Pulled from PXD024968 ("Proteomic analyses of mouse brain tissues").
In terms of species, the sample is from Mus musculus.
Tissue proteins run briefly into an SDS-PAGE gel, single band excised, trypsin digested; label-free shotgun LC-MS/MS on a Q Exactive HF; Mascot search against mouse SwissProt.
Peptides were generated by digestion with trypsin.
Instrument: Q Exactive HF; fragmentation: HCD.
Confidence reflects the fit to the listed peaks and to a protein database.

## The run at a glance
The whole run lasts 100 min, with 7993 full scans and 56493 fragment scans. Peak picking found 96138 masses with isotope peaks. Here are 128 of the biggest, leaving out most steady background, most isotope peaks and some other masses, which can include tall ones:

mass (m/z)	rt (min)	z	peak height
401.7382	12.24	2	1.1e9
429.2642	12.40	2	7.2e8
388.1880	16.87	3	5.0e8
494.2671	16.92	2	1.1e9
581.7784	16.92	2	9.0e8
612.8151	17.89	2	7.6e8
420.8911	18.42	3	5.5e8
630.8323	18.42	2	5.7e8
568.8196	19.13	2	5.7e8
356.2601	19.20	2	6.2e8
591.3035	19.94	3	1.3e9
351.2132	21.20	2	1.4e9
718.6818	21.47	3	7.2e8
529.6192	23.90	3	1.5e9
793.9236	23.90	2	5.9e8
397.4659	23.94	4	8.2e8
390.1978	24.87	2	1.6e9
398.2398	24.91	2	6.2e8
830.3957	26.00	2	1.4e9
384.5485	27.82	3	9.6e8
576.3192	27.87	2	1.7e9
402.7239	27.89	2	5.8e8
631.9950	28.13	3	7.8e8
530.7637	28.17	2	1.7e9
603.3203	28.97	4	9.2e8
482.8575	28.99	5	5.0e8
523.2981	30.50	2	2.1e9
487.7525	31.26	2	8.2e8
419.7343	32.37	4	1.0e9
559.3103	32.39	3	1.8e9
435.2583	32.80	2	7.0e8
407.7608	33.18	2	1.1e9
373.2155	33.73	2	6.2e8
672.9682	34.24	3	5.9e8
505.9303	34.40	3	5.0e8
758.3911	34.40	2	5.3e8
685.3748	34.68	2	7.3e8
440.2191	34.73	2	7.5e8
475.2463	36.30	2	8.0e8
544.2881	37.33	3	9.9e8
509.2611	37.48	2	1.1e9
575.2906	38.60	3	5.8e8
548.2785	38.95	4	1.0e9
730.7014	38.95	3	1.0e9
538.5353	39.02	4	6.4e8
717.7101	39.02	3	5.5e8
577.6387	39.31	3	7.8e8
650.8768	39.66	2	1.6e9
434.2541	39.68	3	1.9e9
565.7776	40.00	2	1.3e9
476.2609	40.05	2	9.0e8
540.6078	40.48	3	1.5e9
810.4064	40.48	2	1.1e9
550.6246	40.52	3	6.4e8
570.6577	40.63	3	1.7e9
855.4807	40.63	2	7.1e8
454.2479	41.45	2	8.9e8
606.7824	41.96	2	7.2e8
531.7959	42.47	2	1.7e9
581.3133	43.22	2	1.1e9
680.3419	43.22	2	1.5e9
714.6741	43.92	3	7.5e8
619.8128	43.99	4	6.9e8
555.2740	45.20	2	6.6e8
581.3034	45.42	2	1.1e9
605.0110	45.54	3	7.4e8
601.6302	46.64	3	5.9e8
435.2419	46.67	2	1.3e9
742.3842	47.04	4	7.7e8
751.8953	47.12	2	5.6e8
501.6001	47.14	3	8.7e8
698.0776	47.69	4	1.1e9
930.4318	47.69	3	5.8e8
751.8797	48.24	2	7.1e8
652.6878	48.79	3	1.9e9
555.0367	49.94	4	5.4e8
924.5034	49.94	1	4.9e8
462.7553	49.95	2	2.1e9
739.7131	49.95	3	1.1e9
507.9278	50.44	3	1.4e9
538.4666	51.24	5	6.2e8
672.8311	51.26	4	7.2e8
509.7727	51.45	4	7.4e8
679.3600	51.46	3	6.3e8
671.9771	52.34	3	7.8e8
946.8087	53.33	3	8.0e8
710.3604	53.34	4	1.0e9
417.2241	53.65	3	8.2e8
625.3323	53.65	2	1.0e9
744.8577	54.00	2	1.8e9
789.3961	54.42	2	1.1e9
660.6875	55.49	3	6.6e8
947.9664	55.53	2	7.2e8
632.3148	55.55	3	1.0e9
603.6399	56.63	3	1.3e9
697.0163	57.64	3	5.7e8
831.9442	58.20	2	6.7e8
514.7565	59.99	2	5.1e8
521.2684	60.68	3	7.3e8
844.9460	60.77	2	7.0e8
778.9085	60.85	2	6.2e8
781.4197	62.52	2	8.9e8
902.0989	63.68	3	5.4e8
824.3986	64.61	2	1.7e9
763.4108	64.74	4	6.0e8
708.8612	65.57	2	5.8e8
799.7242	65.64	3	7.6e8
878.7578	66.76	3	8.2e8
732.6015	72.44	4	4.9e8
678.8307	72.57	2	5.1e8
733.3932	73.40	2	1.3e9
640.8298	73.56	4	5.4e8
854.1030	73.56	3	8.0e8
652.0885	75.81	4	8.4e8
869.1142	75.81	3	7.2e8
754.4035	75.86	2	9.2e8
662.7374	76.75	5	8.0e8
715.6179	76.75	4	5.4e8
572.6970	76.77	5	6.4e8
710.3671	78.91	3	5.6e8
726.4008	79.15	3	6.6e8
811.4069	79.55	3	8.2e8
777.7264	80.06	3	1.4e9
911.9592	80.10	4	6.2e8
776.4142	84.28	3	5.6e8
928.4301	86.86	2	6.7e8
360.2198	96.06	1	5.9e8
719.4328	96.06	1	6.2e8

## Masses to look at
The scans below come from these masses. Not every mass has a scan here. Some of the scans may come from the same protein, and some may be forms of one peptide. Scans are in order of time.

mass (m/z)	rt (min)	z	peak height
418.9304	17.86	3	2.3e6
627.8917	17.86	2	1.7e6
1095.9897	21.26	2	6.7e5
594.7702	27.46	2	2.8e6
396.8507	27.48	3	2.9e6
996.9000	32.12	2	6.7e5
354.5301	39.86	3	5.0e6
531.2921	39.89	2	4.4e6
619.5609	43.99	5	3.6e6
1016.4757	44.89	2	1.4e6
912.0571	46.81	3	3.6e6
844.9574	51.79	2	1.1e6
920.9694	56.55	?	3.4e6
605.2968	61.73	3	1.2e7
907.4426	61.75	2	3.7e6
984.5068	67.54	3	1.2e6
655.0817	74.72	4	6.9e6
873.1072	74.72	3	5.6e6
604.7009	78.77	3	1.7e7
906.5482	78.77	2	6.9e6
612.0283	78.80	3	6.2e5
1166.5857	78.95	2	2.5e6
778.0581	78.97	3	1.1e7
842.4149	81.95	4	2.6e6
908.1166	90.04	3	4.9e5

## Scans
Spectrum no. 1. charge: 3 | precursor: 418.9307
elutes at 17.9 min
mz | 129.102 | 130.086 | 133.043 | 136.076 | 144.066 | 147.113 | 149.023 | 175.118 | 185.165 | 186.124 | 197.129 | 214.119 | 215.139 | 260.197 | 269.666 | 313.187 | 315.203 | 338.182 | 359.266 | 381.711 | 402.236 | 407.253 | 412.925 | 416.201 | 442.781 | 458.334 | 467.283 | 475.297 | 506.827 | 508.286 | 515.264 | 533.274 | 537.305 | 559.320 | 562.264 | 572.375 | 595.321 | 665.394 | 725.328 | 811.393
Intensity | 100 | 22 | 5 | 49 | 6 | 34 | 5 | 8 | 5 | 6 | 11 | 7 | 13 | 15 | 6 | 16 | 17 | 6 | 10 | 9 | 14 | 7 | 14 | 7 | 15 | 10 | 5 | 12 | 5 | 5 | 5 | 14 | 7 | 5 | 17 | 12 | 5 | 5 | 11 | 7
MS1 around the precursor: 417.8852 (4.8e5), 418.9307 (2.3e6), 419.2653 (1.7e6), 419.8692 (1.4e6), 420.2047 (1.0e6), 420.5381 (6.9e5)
Marked peaks: 129.102 is y1-H2O; 130.086 is y1-NH3; 147.113 is y1; 215.139 is a2; 260.197 is y2; 313.187 is int. KPS; 359.266 is y3; 412.925 is parent-H2O 3+; 442.781 is y8 2+; 458.334 is y4; 506.827 is y9 2+; 537.305 is b5-H2O; 572.375 is y5; 665.394 is b6-H2O
Sequence: EIKPSKNVVIK
P(correct): 0.99
From: Titin (Ttn, A2ASS6)
Likely co-fragmented peptide: KSMSVYC(cam)SPAK, charge 3, m/z 419.87; its peaks: 315.203 is y3; 402.236 is y4; 533.274 is b5; 562.264 is y5; 725.328 is y6

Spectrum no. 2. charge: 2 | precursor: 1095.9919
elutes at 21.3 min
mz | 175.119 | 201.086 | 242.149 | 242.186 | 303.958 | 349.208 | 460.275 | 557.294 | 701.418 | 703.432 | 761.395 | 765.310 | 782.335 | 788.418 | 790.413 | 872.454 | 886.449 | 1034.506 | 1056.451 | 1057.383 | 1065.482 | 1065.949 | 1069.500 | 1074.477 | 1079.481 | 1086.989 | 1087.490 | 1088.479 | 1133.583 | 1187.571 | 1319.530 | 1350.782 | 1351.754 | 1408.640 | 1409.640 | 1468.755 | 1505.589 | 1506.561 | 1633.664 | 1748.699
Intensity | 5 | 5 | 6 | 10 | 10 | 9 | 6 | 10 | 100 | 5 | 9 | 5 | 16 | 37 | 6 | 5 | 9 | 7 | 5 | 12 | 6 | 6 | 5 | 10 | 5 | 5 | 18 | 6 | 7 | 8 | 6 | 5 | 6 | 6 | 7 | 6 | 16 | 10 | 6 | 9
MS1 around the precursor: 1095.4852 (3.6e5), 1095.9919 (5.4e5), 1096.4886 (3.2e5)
Marked peaks: 201.086 is b2; 349.208 is y3; 557.294 is b5; 765.310 is y7-NH3; 782.335 is y7; 1034.506 is b9; 1057.383 is y9; 1086.989 is parent-NH3 2+; 1087.490 is parent-NH3 2+ isotope; 1133.583 is b10; 1319.530 is y11; 1408.640 is b12; 1409.640 is b12 isotope; 1505.589 is y13; 1633.664 is y14; 1748.699 is y15
Sequence: AELKDKGEYVC(cam)DC(cam)GTDTTK with an M+1 precursor
P(correct): 0.99
From: Titin (Ttn, A2ASS6)

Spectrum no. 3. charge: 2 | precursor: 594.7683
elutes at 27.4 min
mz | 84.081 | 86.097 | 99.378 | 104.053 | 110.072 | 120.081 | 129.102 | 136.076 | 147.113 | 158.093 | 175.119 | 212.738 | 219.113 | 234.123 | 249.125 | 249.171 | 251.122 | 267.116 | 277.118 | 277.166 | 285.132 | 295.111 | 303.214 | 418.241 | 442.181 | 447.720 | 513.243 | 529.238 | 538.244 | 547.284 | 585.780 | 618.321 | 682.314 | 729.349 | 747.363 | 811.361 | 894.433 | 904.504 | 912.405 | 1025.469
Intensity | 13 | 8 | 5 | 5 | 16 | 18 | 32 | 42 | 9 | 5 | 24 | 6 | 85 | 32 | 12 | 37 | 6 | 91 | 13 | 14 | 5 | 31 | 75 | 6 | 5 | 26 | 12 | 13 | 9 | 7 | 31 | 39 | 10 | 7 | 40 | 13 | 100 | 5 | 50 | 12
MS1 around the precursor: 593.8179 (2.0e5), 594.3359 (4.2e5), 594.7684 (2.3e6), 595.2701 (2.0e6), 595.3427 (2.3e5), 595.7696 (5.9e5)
Marked peaks: 84.081 is imm K-NH3; 104.053 is imm M; 120.081 is imm F; 136.076 is imm Y; 158.093 is y1-NH3; 175.119 is y1; 249.125 is int. FE-CO; 267.116 is a2; 277.118 is int. FE; 295.111 is b2; 303.214 is y2; 418.241 is y3; 442.181 is b3; 447.720 is y7 2+; 513.243 is y8 2+; 547.284 is y4; 618.321 is y5; 729.349 is y6-H2O; 747.363 is y6; 894.433 is y7; 1025.469 is y8
Sequence: YMFEAEDKR
P(correct): 0.90
From: Titin (Ttn, A2ASS6)

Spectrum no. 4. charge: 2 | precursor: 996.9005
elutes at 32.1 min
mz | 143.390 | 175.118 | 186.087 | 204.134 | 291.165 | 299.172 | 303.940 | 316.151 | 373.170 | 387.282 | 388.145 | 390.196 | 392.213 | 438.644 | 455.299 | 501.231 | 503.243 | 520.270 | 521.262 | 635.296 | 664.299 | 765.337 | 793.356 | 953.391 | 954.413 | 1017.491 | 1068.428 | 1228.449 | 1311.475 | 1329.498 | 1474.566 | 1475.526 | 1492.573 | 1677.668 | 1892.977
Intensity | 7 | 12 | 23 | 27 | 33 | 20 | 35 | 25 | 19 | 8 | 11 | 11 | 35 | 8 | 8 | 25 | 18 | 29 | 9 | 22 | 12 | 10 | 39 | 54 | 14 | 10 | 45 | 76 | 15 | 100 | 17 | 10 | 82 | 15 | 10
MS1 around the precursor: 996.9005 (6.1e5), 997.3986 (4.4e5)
Marked peaks: 186.087 is int. GQ; 204.134 is y2; 291.165 is y3; 299.172 is int. IGQ; 316.151 is b3; 373.170 is b4; 392.213 is y4; 501.231 is b5; 503.243 is y5-NH3; 520.270 is y5; 635.296 is y6; 664.299 is b6; 765.337 is b7; 793.356 is y8; 953.391 is y9; 1068.428 is y10; 1228.449 is y11; 1311.475 is y12-H2O; 1329.498 is y12; 1474.566 is y13-H2O; 1475.526 is y13-NH3; 1492.573 is y13; 1677.668 is y15
Sequence: SDIGQYTC(cam)DC(cam)GTDQTSGK
P(correct): 0.99
From: Titin (Ttn, A2ASS6)

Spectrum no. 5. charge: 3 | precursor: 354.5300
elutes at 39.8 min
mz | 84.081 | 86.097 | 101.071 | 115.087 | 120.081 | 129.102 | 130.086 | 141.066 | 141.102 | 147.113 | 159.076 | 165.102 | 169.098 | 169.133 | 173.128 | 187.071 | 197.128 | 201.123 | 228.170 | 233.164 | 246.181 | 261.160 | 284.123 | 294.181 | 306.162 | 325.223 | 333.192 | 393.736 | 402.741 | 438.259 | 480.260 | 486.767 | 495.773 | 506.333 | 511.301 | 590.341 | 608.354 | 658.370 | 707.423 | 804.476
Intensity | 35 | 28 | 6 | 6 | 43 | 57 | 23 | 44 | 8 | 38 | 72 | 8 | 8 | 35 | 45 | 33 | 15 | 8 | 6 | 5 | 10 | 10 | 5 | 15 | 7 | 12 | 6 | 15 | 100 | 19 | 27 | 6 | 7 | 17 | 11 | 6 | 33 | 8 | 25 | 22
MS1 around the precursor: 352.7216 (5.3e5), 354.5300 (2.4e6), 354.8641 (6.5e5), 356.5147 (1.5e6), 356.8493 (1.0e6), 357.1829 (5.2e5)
Marked peaks: 84.081 is imm K-NH3; 120.081 is imm F; 129.102 is y1-H2O; 130.086 is y1-NH3; 141.102 is int. AP-CO; 147.113 is y1; 159.076 is a2; 169.098 is int. AP; 169.133 is int. PV-CO; 187.071 is b2; 197.128 is int. PV; 228.170 is int. VK; 284.123 is int. DAP; 294.181 is y2; 325.223 is int. PVK; 402.741 is y6 2+; 438.259 is y7 2+; 480.260 is y3; 486.767 is y8-H2O 2+; 495.773 is y8 2+; 511.301 is int. PVKW; 590.341 is y4-H2O; 608.354 is y4; 658.370 is int. PVKWF; 707.423 is y5; 804.476 is y6
Sequence: ADAPVKWFK
P(correct): 0.99
From: Titin (Ttn, A2ASS6)

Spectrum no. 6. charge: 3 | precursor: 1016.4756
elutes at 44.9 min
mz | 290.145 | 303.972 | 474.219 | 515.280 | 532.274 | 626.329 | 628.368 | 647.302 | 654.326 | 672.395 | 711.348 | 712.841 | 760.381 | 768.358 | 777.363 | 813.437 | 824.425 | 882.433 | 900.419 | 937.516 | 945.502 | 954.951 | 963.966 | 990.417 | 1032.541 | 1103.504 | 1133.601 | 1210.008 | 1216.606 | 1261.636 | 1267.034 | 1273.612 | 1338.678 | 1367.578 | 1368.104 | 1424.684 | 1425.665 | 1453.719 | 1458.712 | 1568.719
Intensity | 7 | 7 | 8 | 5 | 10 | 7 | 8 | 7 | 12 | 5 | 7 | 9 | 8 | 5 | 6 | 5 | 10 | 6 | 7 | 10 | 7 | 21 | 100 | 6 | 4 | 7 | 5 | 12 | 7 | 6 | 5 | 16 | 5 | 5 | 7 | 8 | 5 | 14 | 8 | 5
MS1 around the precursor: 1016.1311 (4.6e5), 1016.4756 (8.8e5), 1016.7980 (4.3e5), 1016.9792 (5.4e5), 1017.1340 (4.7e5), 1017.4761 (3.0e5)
Marked peaks: 290.145 is y2; 515.280 is b5; 532.274 is y4; 628.368 is b6; 647.302 is y5; 760.381 is y6; 813.437 is b8; 945.502 is y8; 1032.541 is y9; 1133.601 is y10; 1210.008 is y21 2+; 1261.636 is y11; 1367.578 is y24 2+
Sequence: ALKSDIGQYTC(cam)DC(cam)GTDQTSGKLDIEDR with an M+1 precursor
P(correct): 0.90
From: Titin (Ttn, A2ASS6)

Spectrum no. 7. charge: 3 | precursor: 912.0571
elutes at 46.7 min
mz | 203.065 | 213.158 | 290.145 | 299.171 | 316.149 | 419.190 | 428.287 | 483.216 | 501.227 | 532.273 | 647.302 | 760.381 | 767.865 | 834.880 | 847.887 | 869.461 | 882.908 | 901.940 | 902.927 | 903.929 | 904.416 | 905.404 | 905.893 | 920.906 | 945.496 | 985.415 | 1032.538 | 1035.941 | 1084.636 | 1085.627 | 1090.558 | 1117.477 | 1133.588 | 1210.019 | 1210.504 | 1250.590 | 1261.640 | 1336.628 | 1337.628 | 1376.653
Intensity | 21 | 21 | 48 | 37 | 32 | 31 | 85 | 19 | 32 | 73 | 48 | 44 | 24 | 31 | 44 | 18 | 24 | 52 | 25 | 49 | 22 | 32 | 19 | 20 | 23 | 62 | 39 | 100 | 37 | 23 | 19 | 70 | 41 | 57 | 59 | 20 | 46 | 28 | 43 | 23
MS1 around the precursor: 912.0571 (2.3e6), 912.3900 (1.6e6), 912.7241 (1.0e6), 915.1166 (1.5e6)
Relative to scan 4, the neutral mass is about 741.36 Da heavier. The peaks in common include that scan's b3 and b5. Moved by the same mass: that scan's y2 to 945.496 (y8 here), y3 to 1032.538 (y9 here), y4 to 1133.588 (y10 here), y5 to 1261.640 (y11 here), y6 to 1376.653 (y12 here).
Marked peaks: 203.065 is b2; 290.145 is y2; 299.171 is int. IGQ; 316.149 is b3; 419.190 is y3; 483.216 is b5-H2O; 501.227 is b5; 532.273 is y4; 647.302 is y5; 760.381 is y6; 767.865 is y14 2+; 847.887 is y15 2+; 905.404 is y16 2+; 945.496 is y8; 985.415 is y17 2+; 1032.538 is y9; 1035.941 is y18 2+; 1117.477 is y19 2+; 1133.588 is y10; 1210.019 is y21 2+; 1261.640 is y11; 1376.653 is y12
Sequence: SDIGQYTC(cam)DC(cam)GTDQTSGKLDIEDR
P(correct): 0.99
From: Titin (Ttn, A2ASS6)

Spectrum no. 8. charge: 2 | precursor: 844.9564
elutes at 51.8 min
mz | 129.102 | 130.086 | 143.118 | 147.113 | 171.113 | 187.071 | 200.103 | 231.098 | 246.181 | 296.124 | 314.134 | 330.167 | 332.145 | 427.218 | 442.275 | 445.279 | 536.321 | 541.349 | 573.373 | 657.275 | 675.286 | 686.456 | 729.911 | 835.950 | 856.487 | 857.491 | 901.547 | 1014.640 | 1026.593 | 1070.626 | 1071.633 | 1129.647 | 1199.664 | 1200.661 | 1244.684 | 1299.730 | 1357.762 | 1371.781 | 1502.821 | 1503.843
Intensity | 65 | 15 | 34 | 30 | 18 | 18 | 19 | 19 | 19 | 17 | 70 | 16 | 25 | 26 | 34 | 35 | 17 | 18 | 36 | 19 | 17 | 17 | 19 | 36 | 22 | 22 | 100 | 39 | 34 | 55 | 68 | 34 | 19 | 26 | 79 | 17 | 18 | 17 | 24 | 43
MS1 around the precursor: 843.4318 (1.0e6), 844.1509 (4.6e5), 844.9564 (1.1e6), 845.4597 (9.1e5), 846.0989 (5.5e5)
Marked peaks: 129.102 is y1-H2O; 130.086 is y1-NH3; 147.113 is y1; 200.103 is int. AQ; 231.098 is b2; 246.181 is y2; 314.134 is b3-H2O; 330.167 is int. TLD; 332.145 is b3; 427.218 is b4-H2O; 442.275 is y8-H2O 2+; 445.279 is y4; 573.373 is y5; 657.275 is b6-H2O; 675.286 is b6; 686.456 is y6; 729.911 is y13 2+; 835.950 is parent-H2O 2+; 901.547 is y8; 1014.640 is y9; 1129.647 is y10; 1244.684 is y11; 1357.762 is y12
Sequence: ETTLDDISQIKAQVK
P(correct): 0.99
From: Titin (Ttn, A2ASS6)

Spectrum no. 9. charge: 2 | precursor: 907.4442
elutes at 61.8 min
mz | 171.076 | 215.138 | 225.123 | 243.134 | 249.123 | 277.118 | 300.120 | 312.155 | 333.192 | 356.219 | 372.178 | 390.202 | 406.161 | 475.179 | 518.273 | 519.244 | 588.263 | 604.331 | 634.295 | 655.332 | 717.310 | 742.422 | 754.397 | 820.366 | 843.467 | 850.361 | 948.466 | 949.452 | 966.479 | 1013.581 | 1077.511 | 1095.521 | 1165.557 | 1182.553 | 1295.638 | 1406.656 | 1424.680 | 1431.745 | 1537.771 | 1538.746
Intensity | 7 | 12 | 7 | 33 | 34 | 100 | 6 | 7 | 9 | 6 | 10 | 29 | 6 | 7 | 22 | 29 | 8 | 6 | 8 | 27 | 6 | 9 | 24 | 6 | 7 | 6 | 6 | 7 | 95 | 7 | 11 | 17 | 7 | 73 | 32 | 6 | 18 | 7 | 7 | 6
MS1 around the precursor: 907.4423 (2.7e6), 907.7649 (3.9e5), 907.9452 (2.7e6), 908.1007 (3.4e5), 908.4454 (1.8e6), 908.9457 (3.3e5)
Marked peaks: 215.138 is int. EI-CO; 225.123 is int. EI-H2O; 243.134 is int. EI; 249.123 is a2; 277.118 is b2; 312.155 is int. PDV; 333.192 is y2; 356.219 is int. IEL; 372.178 is int. EIE; 390.202 is b3; 518.273 is y4; 519.244 is b4; 634.295 is int. PDVHGQ; 655.332 is y5; 754.397 is y6; 948.466 is y8-H2O; 949.452 is y8-NH3; 966.479 is y8; 1077.511 is y9-H2O; 1095.521 is y9; 1182.553 is y10; 1295.638 is y11; 1424.680 is y12; 1537.771 is y13
Sequence: FEIELSEPDVHGQWK
P(correct): 0.99
From: Titin (Ttn, A2ASS6)

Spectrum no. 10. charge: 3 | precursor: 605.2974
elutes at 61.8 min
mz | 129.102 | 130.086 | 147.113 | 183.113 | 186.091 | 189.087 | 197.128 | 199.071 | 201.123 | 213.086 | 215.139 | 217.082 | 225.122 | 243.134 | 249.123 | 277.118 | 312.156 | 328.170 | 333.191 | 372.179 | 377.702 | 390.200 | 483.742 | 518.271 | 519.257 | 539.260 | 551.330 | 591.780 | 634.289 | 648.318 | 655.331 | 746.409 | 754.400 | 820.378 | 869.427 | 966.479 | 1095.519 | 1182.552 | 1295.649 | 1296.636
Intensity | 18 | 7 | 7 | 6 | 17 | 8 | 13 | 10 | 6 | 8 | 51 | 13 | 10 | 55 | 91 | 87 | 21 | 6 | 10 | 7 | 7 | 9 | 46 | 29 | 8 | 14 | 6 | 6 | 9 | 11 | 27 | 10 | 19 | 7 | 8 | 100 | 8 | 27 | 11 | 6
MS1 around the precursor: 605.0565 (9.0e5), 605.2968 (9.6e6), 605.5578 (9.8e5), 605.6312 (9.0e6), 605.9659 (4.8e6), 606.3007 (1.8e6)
The same neutral mass as scan 9, at another charge and at about the same time. Shared peaks include that scan's b3, y2, y4, y5, y6, y8, y9 and y10.
Marked peaks: 129.102 is y1-H2O; 130.086 is y1-NH3; 147.113 is y1; 183.113 is int. LS-H2O; 189.087 is int. SE-CO; 199.071 is int. SE-H2O; 201.123 is int. LS; 213.086 is int. PD; 215.139 is int. EI-CO; 217.082 is int. SE; 225.122 is int. EI-H2O; 243.134 is int. EI; 249.123 is a2; 277.118 is b2; 312.156 is int. PDV; 328.170 is y5 2+; 333.191 is y2; 377.702 is y6 2+; 390.200 is b3; 483.742 is y8 2+; 518.271 is y4; 539.260 is y9-H2O 2+; 591.780 is y10 2+; 648.318 is y11 2+; 655.331 is y5; 754.400 is y6; 869.427 is y7; 966.479 is y8; 1095.519 is y9; 1182.552 is y10
Sequence: FEIELSEPDVHGQWK
P(correct): 0.99
From: Titin (Ttn, A2ASS6)

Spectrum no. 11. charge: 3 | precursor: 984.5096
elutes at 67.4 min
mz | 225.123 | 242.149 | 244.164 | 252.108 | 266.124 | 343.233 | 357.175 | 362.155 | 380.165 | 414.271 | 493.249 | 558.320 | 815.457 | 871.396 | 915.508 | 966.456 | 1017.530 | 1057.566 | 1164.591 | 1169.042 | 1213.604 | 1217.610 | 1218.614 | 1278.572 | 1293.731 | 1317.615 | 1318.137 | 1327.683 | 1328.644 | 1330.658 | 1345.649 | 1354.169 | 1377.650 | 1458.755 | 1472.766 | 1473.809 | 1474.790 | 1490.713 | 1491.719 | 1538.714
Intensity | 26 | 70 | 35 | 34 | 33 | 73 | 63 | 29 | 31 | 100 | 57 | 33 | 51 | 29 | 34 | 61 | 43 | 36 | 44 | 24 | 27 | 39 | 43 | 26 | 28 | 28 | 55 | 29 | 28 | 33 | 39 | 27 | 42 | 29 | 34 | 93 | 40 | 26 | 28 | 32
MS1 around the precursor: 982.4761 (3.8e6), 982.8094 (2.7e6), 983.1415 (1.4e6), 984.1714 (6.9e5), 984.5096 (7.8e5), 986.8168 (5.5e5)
Marked peaks: 225.123 is b2-NH3; 242.149 is b2; 343.233 is y3; 357.175 is b3; 414.271 is y4; 815.457 is y8; 1057.566 is y10; 1164.591 is y21 2+; 1217.610 is y11; 1218.614 is y11 isotope; 1278.572 is b11; 1327.683 is y12-H2O; 1328.644 is y12-NH3; 1345.649 is y24-NH3 2+; 1354.169 is y24 2+; 1377.650 is b12; 1458.755 is y13; 1490.713 is b13; 1491.719 is b13 isotope
Sequence: LQDYTGVEKDEVILQC(cam)EISKADAPVK with an M+3 precursor
P(correct): 0.90
From: Titin (Ttn, A2ASS6)

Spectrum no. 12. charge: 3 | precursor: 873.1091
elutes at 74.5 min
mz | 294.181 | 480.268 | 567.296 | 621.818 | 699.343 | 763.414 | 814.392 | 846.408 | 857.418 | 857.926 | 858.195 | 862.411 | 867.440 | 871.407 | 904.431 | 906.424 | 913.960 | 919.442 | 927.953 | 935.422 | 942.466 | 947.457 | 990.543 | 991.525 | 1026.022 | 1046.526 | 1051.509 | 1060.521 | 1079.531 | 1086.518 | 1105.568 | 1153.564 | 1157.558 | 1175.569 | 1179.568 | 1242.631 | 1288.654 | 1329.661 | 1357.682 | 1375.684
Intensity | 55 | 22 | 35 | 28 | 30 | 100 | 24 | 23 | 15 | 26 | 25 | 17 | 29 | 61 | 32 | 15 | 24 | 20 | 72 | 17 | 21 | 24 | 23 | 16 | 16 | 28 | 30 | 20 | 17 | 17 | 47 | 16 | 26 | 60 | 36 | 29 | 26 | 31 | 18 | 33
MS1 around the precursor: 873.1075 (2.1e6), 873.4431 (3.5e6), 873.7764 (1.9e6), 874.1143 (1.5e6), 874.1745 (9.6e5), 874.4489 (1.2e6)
Marked peaks: 294.181 is y2; 567.296 is y4; 621.818 is y10 2+; 699.343 is b6; 763.414 is y6; 814.392 is b14 2+; 846.408 is b7; 862.411 is b15-H2O 2+; 867.440 is parent-NH3 3+; 871.407 is b15 2+; 919.442 is b16-NH3 2+; 927.953 is b16 2+; 947.457 is b8; 990.543 is y8; 1026.022 is b18 2+; 1046.526 is b9; 1060.521 is b19-H2O 2+; 1105.568 is y9; 1153.564 is b20-H2O 2+; 1157.558 is b10-H2O; 1175.569 is b10; 1242.631 is y10; 1288.654 is b11; 1329.661 is y11; 1357.682 is b12-H2O; 1375.684 is b12
Sequence: ERENAVFTVELSHDNIPVSWFK
P(correct): 0.99
From: Titin (Ttn, A2ASS6)

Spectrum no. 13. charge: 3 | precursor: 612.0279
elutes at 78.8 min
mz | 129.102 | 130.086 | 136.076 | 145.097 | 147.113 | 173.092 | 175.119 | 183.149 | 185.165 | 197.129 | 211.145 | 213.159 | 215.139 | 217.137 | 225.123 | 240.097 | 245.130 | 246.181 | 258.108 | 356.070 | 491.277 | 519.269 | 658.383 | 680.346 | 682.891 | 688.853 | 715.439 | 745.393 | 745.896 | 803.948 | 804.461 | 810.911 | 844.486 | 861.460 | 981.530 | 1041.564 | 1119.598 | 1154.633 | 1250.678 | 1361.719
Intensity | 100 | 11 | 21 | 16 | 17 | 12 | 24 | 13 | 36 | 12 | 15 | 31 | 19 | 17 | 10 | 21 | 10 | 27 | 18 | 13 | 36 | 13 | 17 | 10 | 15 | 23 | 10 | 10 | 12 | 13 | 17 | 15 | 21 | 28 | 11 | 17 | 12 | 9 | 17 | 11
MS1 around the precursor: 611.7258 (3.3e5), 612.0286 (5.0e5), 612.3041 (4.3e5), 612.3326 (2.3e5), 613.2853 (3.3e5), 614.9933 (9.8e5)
Marked peaks: 129.102 is y1-H2O; 130.086 is y1-NH3; 147.113 is y1; 211.145 is b2-NH3; 246.181 is y2; 680.346 is y6; 682.891 is y12 2+; 803.948 is y14 2+; 844.486 is b15 2+; 1041.564 is y9; 1154.633 is y10; 1250.678 is y11-NH3
Sequence: VKELPLIFITPLSDVK with a sodium ion in place of a proton (+21.982 Da) (unlocalised)
P(correct): 0.40
From: Titin (Ttn, A2ASS6), if the peptide is right

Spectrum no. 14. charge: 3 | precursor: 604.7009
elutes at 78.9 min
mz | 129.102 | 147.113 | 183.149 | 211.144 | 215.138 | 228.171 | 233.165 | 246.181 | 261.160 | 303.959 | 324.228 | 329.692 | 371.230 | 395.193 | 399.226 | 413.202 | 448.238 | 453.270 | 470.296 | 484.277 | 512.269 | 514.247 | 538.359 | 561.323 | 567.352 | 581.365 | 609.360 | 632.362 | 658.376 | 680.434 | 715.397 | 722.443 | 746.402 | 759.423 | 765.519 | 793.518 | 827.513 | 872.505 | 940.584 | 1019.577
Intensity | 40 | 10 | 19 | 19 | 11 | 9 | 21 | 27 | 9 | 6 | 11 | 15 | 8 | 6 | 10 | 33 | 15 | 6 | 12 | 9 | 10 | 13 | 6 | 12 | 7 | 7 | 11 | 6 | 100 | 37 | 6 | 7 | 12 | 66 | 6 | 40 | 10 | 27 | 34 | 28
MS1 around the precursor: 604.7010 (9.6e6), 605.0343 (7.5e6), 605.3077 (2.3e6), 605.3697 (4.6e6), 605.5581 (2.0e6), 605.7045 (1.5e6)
Marked peaks: 129.102 is y1-H2O; 147.113 is y1; 211.144 is b2-NH3; 215.138 is int. IT; 228.171 is b2; 233.165 is int. IF-CO; 246.181 is y2; 261.160 is int. IF; 324.228 is int. LPL; 329.692 is y6 2+; 371.230 is int. KEL; 399.226 is int. TPLS; 413.202 is int. PLSD; 448.238 is y4; 453.270 is b4-NH3; 470.296 is b4; 512.269 is int. PLSDV; 561.323 is y5; 567.352 is b5; 658.376 is y6; 680.434 is b6; 759.423 is y7; 765.519 is a7; 793.518 is b7; 872.505 is y8; 940.584 is b8; 1019.577 is y9
Sequence: VKELPLIFITPLSDVK
P(correct): 0.99
From: Titin (Ttn, A2ASS6)

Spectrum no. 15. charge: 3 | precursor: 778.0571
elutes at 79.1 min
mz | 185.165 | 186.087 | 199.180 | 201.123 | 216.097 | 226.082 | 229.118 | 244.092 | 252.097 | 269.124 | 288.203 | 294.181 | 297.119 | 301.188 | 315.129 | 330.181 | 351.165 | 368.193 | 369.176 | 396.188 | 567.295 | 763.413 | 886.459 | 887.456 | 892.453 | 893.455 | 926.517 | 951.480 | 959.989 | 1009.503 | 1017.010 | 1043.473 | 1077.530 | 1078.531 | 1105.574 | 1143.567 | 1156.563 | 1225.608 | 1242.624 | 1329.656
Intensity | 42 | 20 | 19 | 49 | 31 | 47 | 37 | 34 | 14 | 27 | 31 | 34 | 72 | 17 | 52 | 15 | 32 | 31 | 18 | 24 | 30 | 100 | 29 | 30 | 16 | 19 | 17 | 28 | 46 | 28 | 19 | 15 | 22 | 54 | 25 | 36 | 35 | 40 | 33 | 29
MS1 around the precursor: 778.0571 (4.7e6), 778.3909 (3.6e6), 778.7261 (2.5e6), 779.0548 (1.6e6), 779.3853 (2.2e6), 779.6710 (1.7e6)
Relative to scan 12, the neutral mass is about 285.16 Da lighter. The peaks in common include scan 12's y2, y4, y6, y9, y10 and y11.
Marked peaks: 186.087 is int. NA; 201.123 is int. TV; 216.097 is a2; 226.082 is b2-H2O; 229.118 is int. VE; 244.092 is b2; 294.181 is y2; 297.119 is b3-H2O; 315.129 is b3; 396.188 is b4-H2O; 567.295 is y4; 763.413 is y6; 886.459 is y15 2+; 951.480 is y16-NH3 2+; 959.989 is y16 2+; 1105.574 is y9; 1225.608 is y10-NH3; 1242.624 is y10; 1329.656 is y11
Sequence: ENAVFTVELSHDNIPVSWFK
P(correct): 0.99
From: Titin (Ttn, A2ASS6)

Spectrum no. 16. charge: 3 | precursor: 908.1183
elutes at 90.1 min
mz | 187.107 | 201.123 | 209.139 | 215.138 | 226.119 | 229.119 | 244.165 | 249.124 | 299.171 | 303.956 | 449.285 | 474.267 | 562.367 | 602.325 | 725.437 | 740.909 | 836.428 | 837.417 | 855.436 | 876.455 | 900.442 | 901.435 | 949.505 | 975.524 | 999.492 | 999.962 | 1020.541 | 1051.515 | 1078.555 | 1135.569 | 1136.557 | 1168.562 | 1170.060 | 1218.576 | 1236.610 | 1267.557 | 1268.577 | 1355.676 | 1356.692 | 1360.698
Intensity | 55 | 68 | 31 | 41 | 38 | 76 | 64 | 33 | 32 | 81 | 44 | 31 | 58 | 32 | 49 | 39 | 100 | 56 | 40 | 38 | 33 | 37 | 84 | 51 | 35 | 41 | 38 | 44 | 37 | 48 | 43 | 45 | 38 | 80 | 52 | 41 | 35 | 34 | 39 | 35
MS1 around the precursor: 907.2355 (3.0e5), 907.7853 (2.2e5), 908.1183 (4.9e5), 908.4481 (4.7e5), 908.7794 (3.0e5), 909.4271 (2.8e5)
Marked peaks: 201.123 is y2-NH3; 209.139 is a2; 449.285 is b4; 474.267 is y5; 562.367 is b5; 602.325 is y6; 725.437 is b6; 836.428 is y8; 949.505 is y9; 999.492 is b8; 1078.555 is y10; 1135.569 is y11; 1236.610 is y12; 1355.676 is b11
Sequence: HVLVLYNC(cam)QLDMTGEISFQAANAK
P(correct): 0.99
From: Titin (Ttn, A2ASS6)

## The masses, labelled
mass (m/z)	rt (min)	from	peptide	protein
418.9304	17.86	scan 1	EIKPSKNVVIK	Ttn
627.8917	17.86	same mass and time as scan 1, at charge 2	EIKPSKNVVIK	Ttn
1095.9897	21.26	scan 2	AELKDKGEYVC(cam)DC(cam)GTDTTK with an M+1 precursor	Ttn
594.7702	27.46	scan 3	YMFEAEDKR	Ttn
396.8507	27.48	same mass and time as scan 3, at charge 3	YMFEAEDKR	Ttn
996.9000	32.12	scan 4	SDIGQYTC(cam)DC(cam)GTDQTSGK	Ttn
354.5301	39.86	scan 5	ADAPVKWFK	Ttn
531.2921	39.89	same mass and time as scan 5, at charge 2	ADAPVKWFK	Ttn
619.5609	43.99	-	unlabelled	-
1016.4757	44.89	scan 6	ALKSDIGQYTC(cam)DC(cam)GTDQTSGKLDIEDR with an M+1 precursor	Ttn
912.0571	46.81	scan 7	SDIGQYTC(cam)DC(cam)GTDQTSGKLDIEDR	Ttn
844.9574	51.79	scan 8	ETTLDDISQIKAQVK	Ttn
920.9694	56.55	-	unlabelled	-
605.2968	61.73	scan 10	FEIELSEPDVHGQWK	Ttn
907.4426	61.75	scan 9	FEIELSEPDVHGQWK	Ttn
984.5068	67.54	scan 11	LQDYTGVEKDEVILQC(cam)EISKADAPVK with an M+3 precursor	Ttn
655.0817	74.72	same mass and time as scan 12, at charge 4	ERENAVFTVELSHDNIPVSWFK	Ttn
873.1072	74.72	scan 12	ERENAVFTVELSHDNIPVSWFK	Ttn
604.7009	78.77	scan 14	VKELPLIFITPLSDVK	Ttn
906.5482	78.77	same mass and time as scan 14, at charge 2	VKELPLIFITPLSDVK	Ttn
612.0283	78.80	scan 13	VKELPLIFITPLSDVK, carrying a sodium ion in place of a proton (+21.982 Da) at an undetermined site (only a guess)	Ttn, if the peptide is right
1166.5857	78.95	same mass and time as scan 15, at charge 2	ENAVFTVELSHDNIPVSWFK	Ttn
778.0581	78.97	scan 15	ENAVFTVELSHDNIPVSWFK	Ttn
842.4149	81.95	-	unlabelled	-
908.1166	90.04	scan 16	HVLVLYNC(cam)QLDMTGEISFQAANAK	Ttn

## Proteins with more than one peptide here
- Scans 1, 2, 3, 4, 5, 6, 7, 8, 9, 10, 11, 12, 14, 15 and 16: 14 peptides of Titin (Ttn, A2ASS6). These scans cover residues 13423-13437, 13512-13530, 13559-13573, 13594-13617, 13624-13639, 13698-13706, 13731-13752, 13813-13841, 13845-13855 and 13868-13894 of its 35213 residues. Scan 13 may belong here too.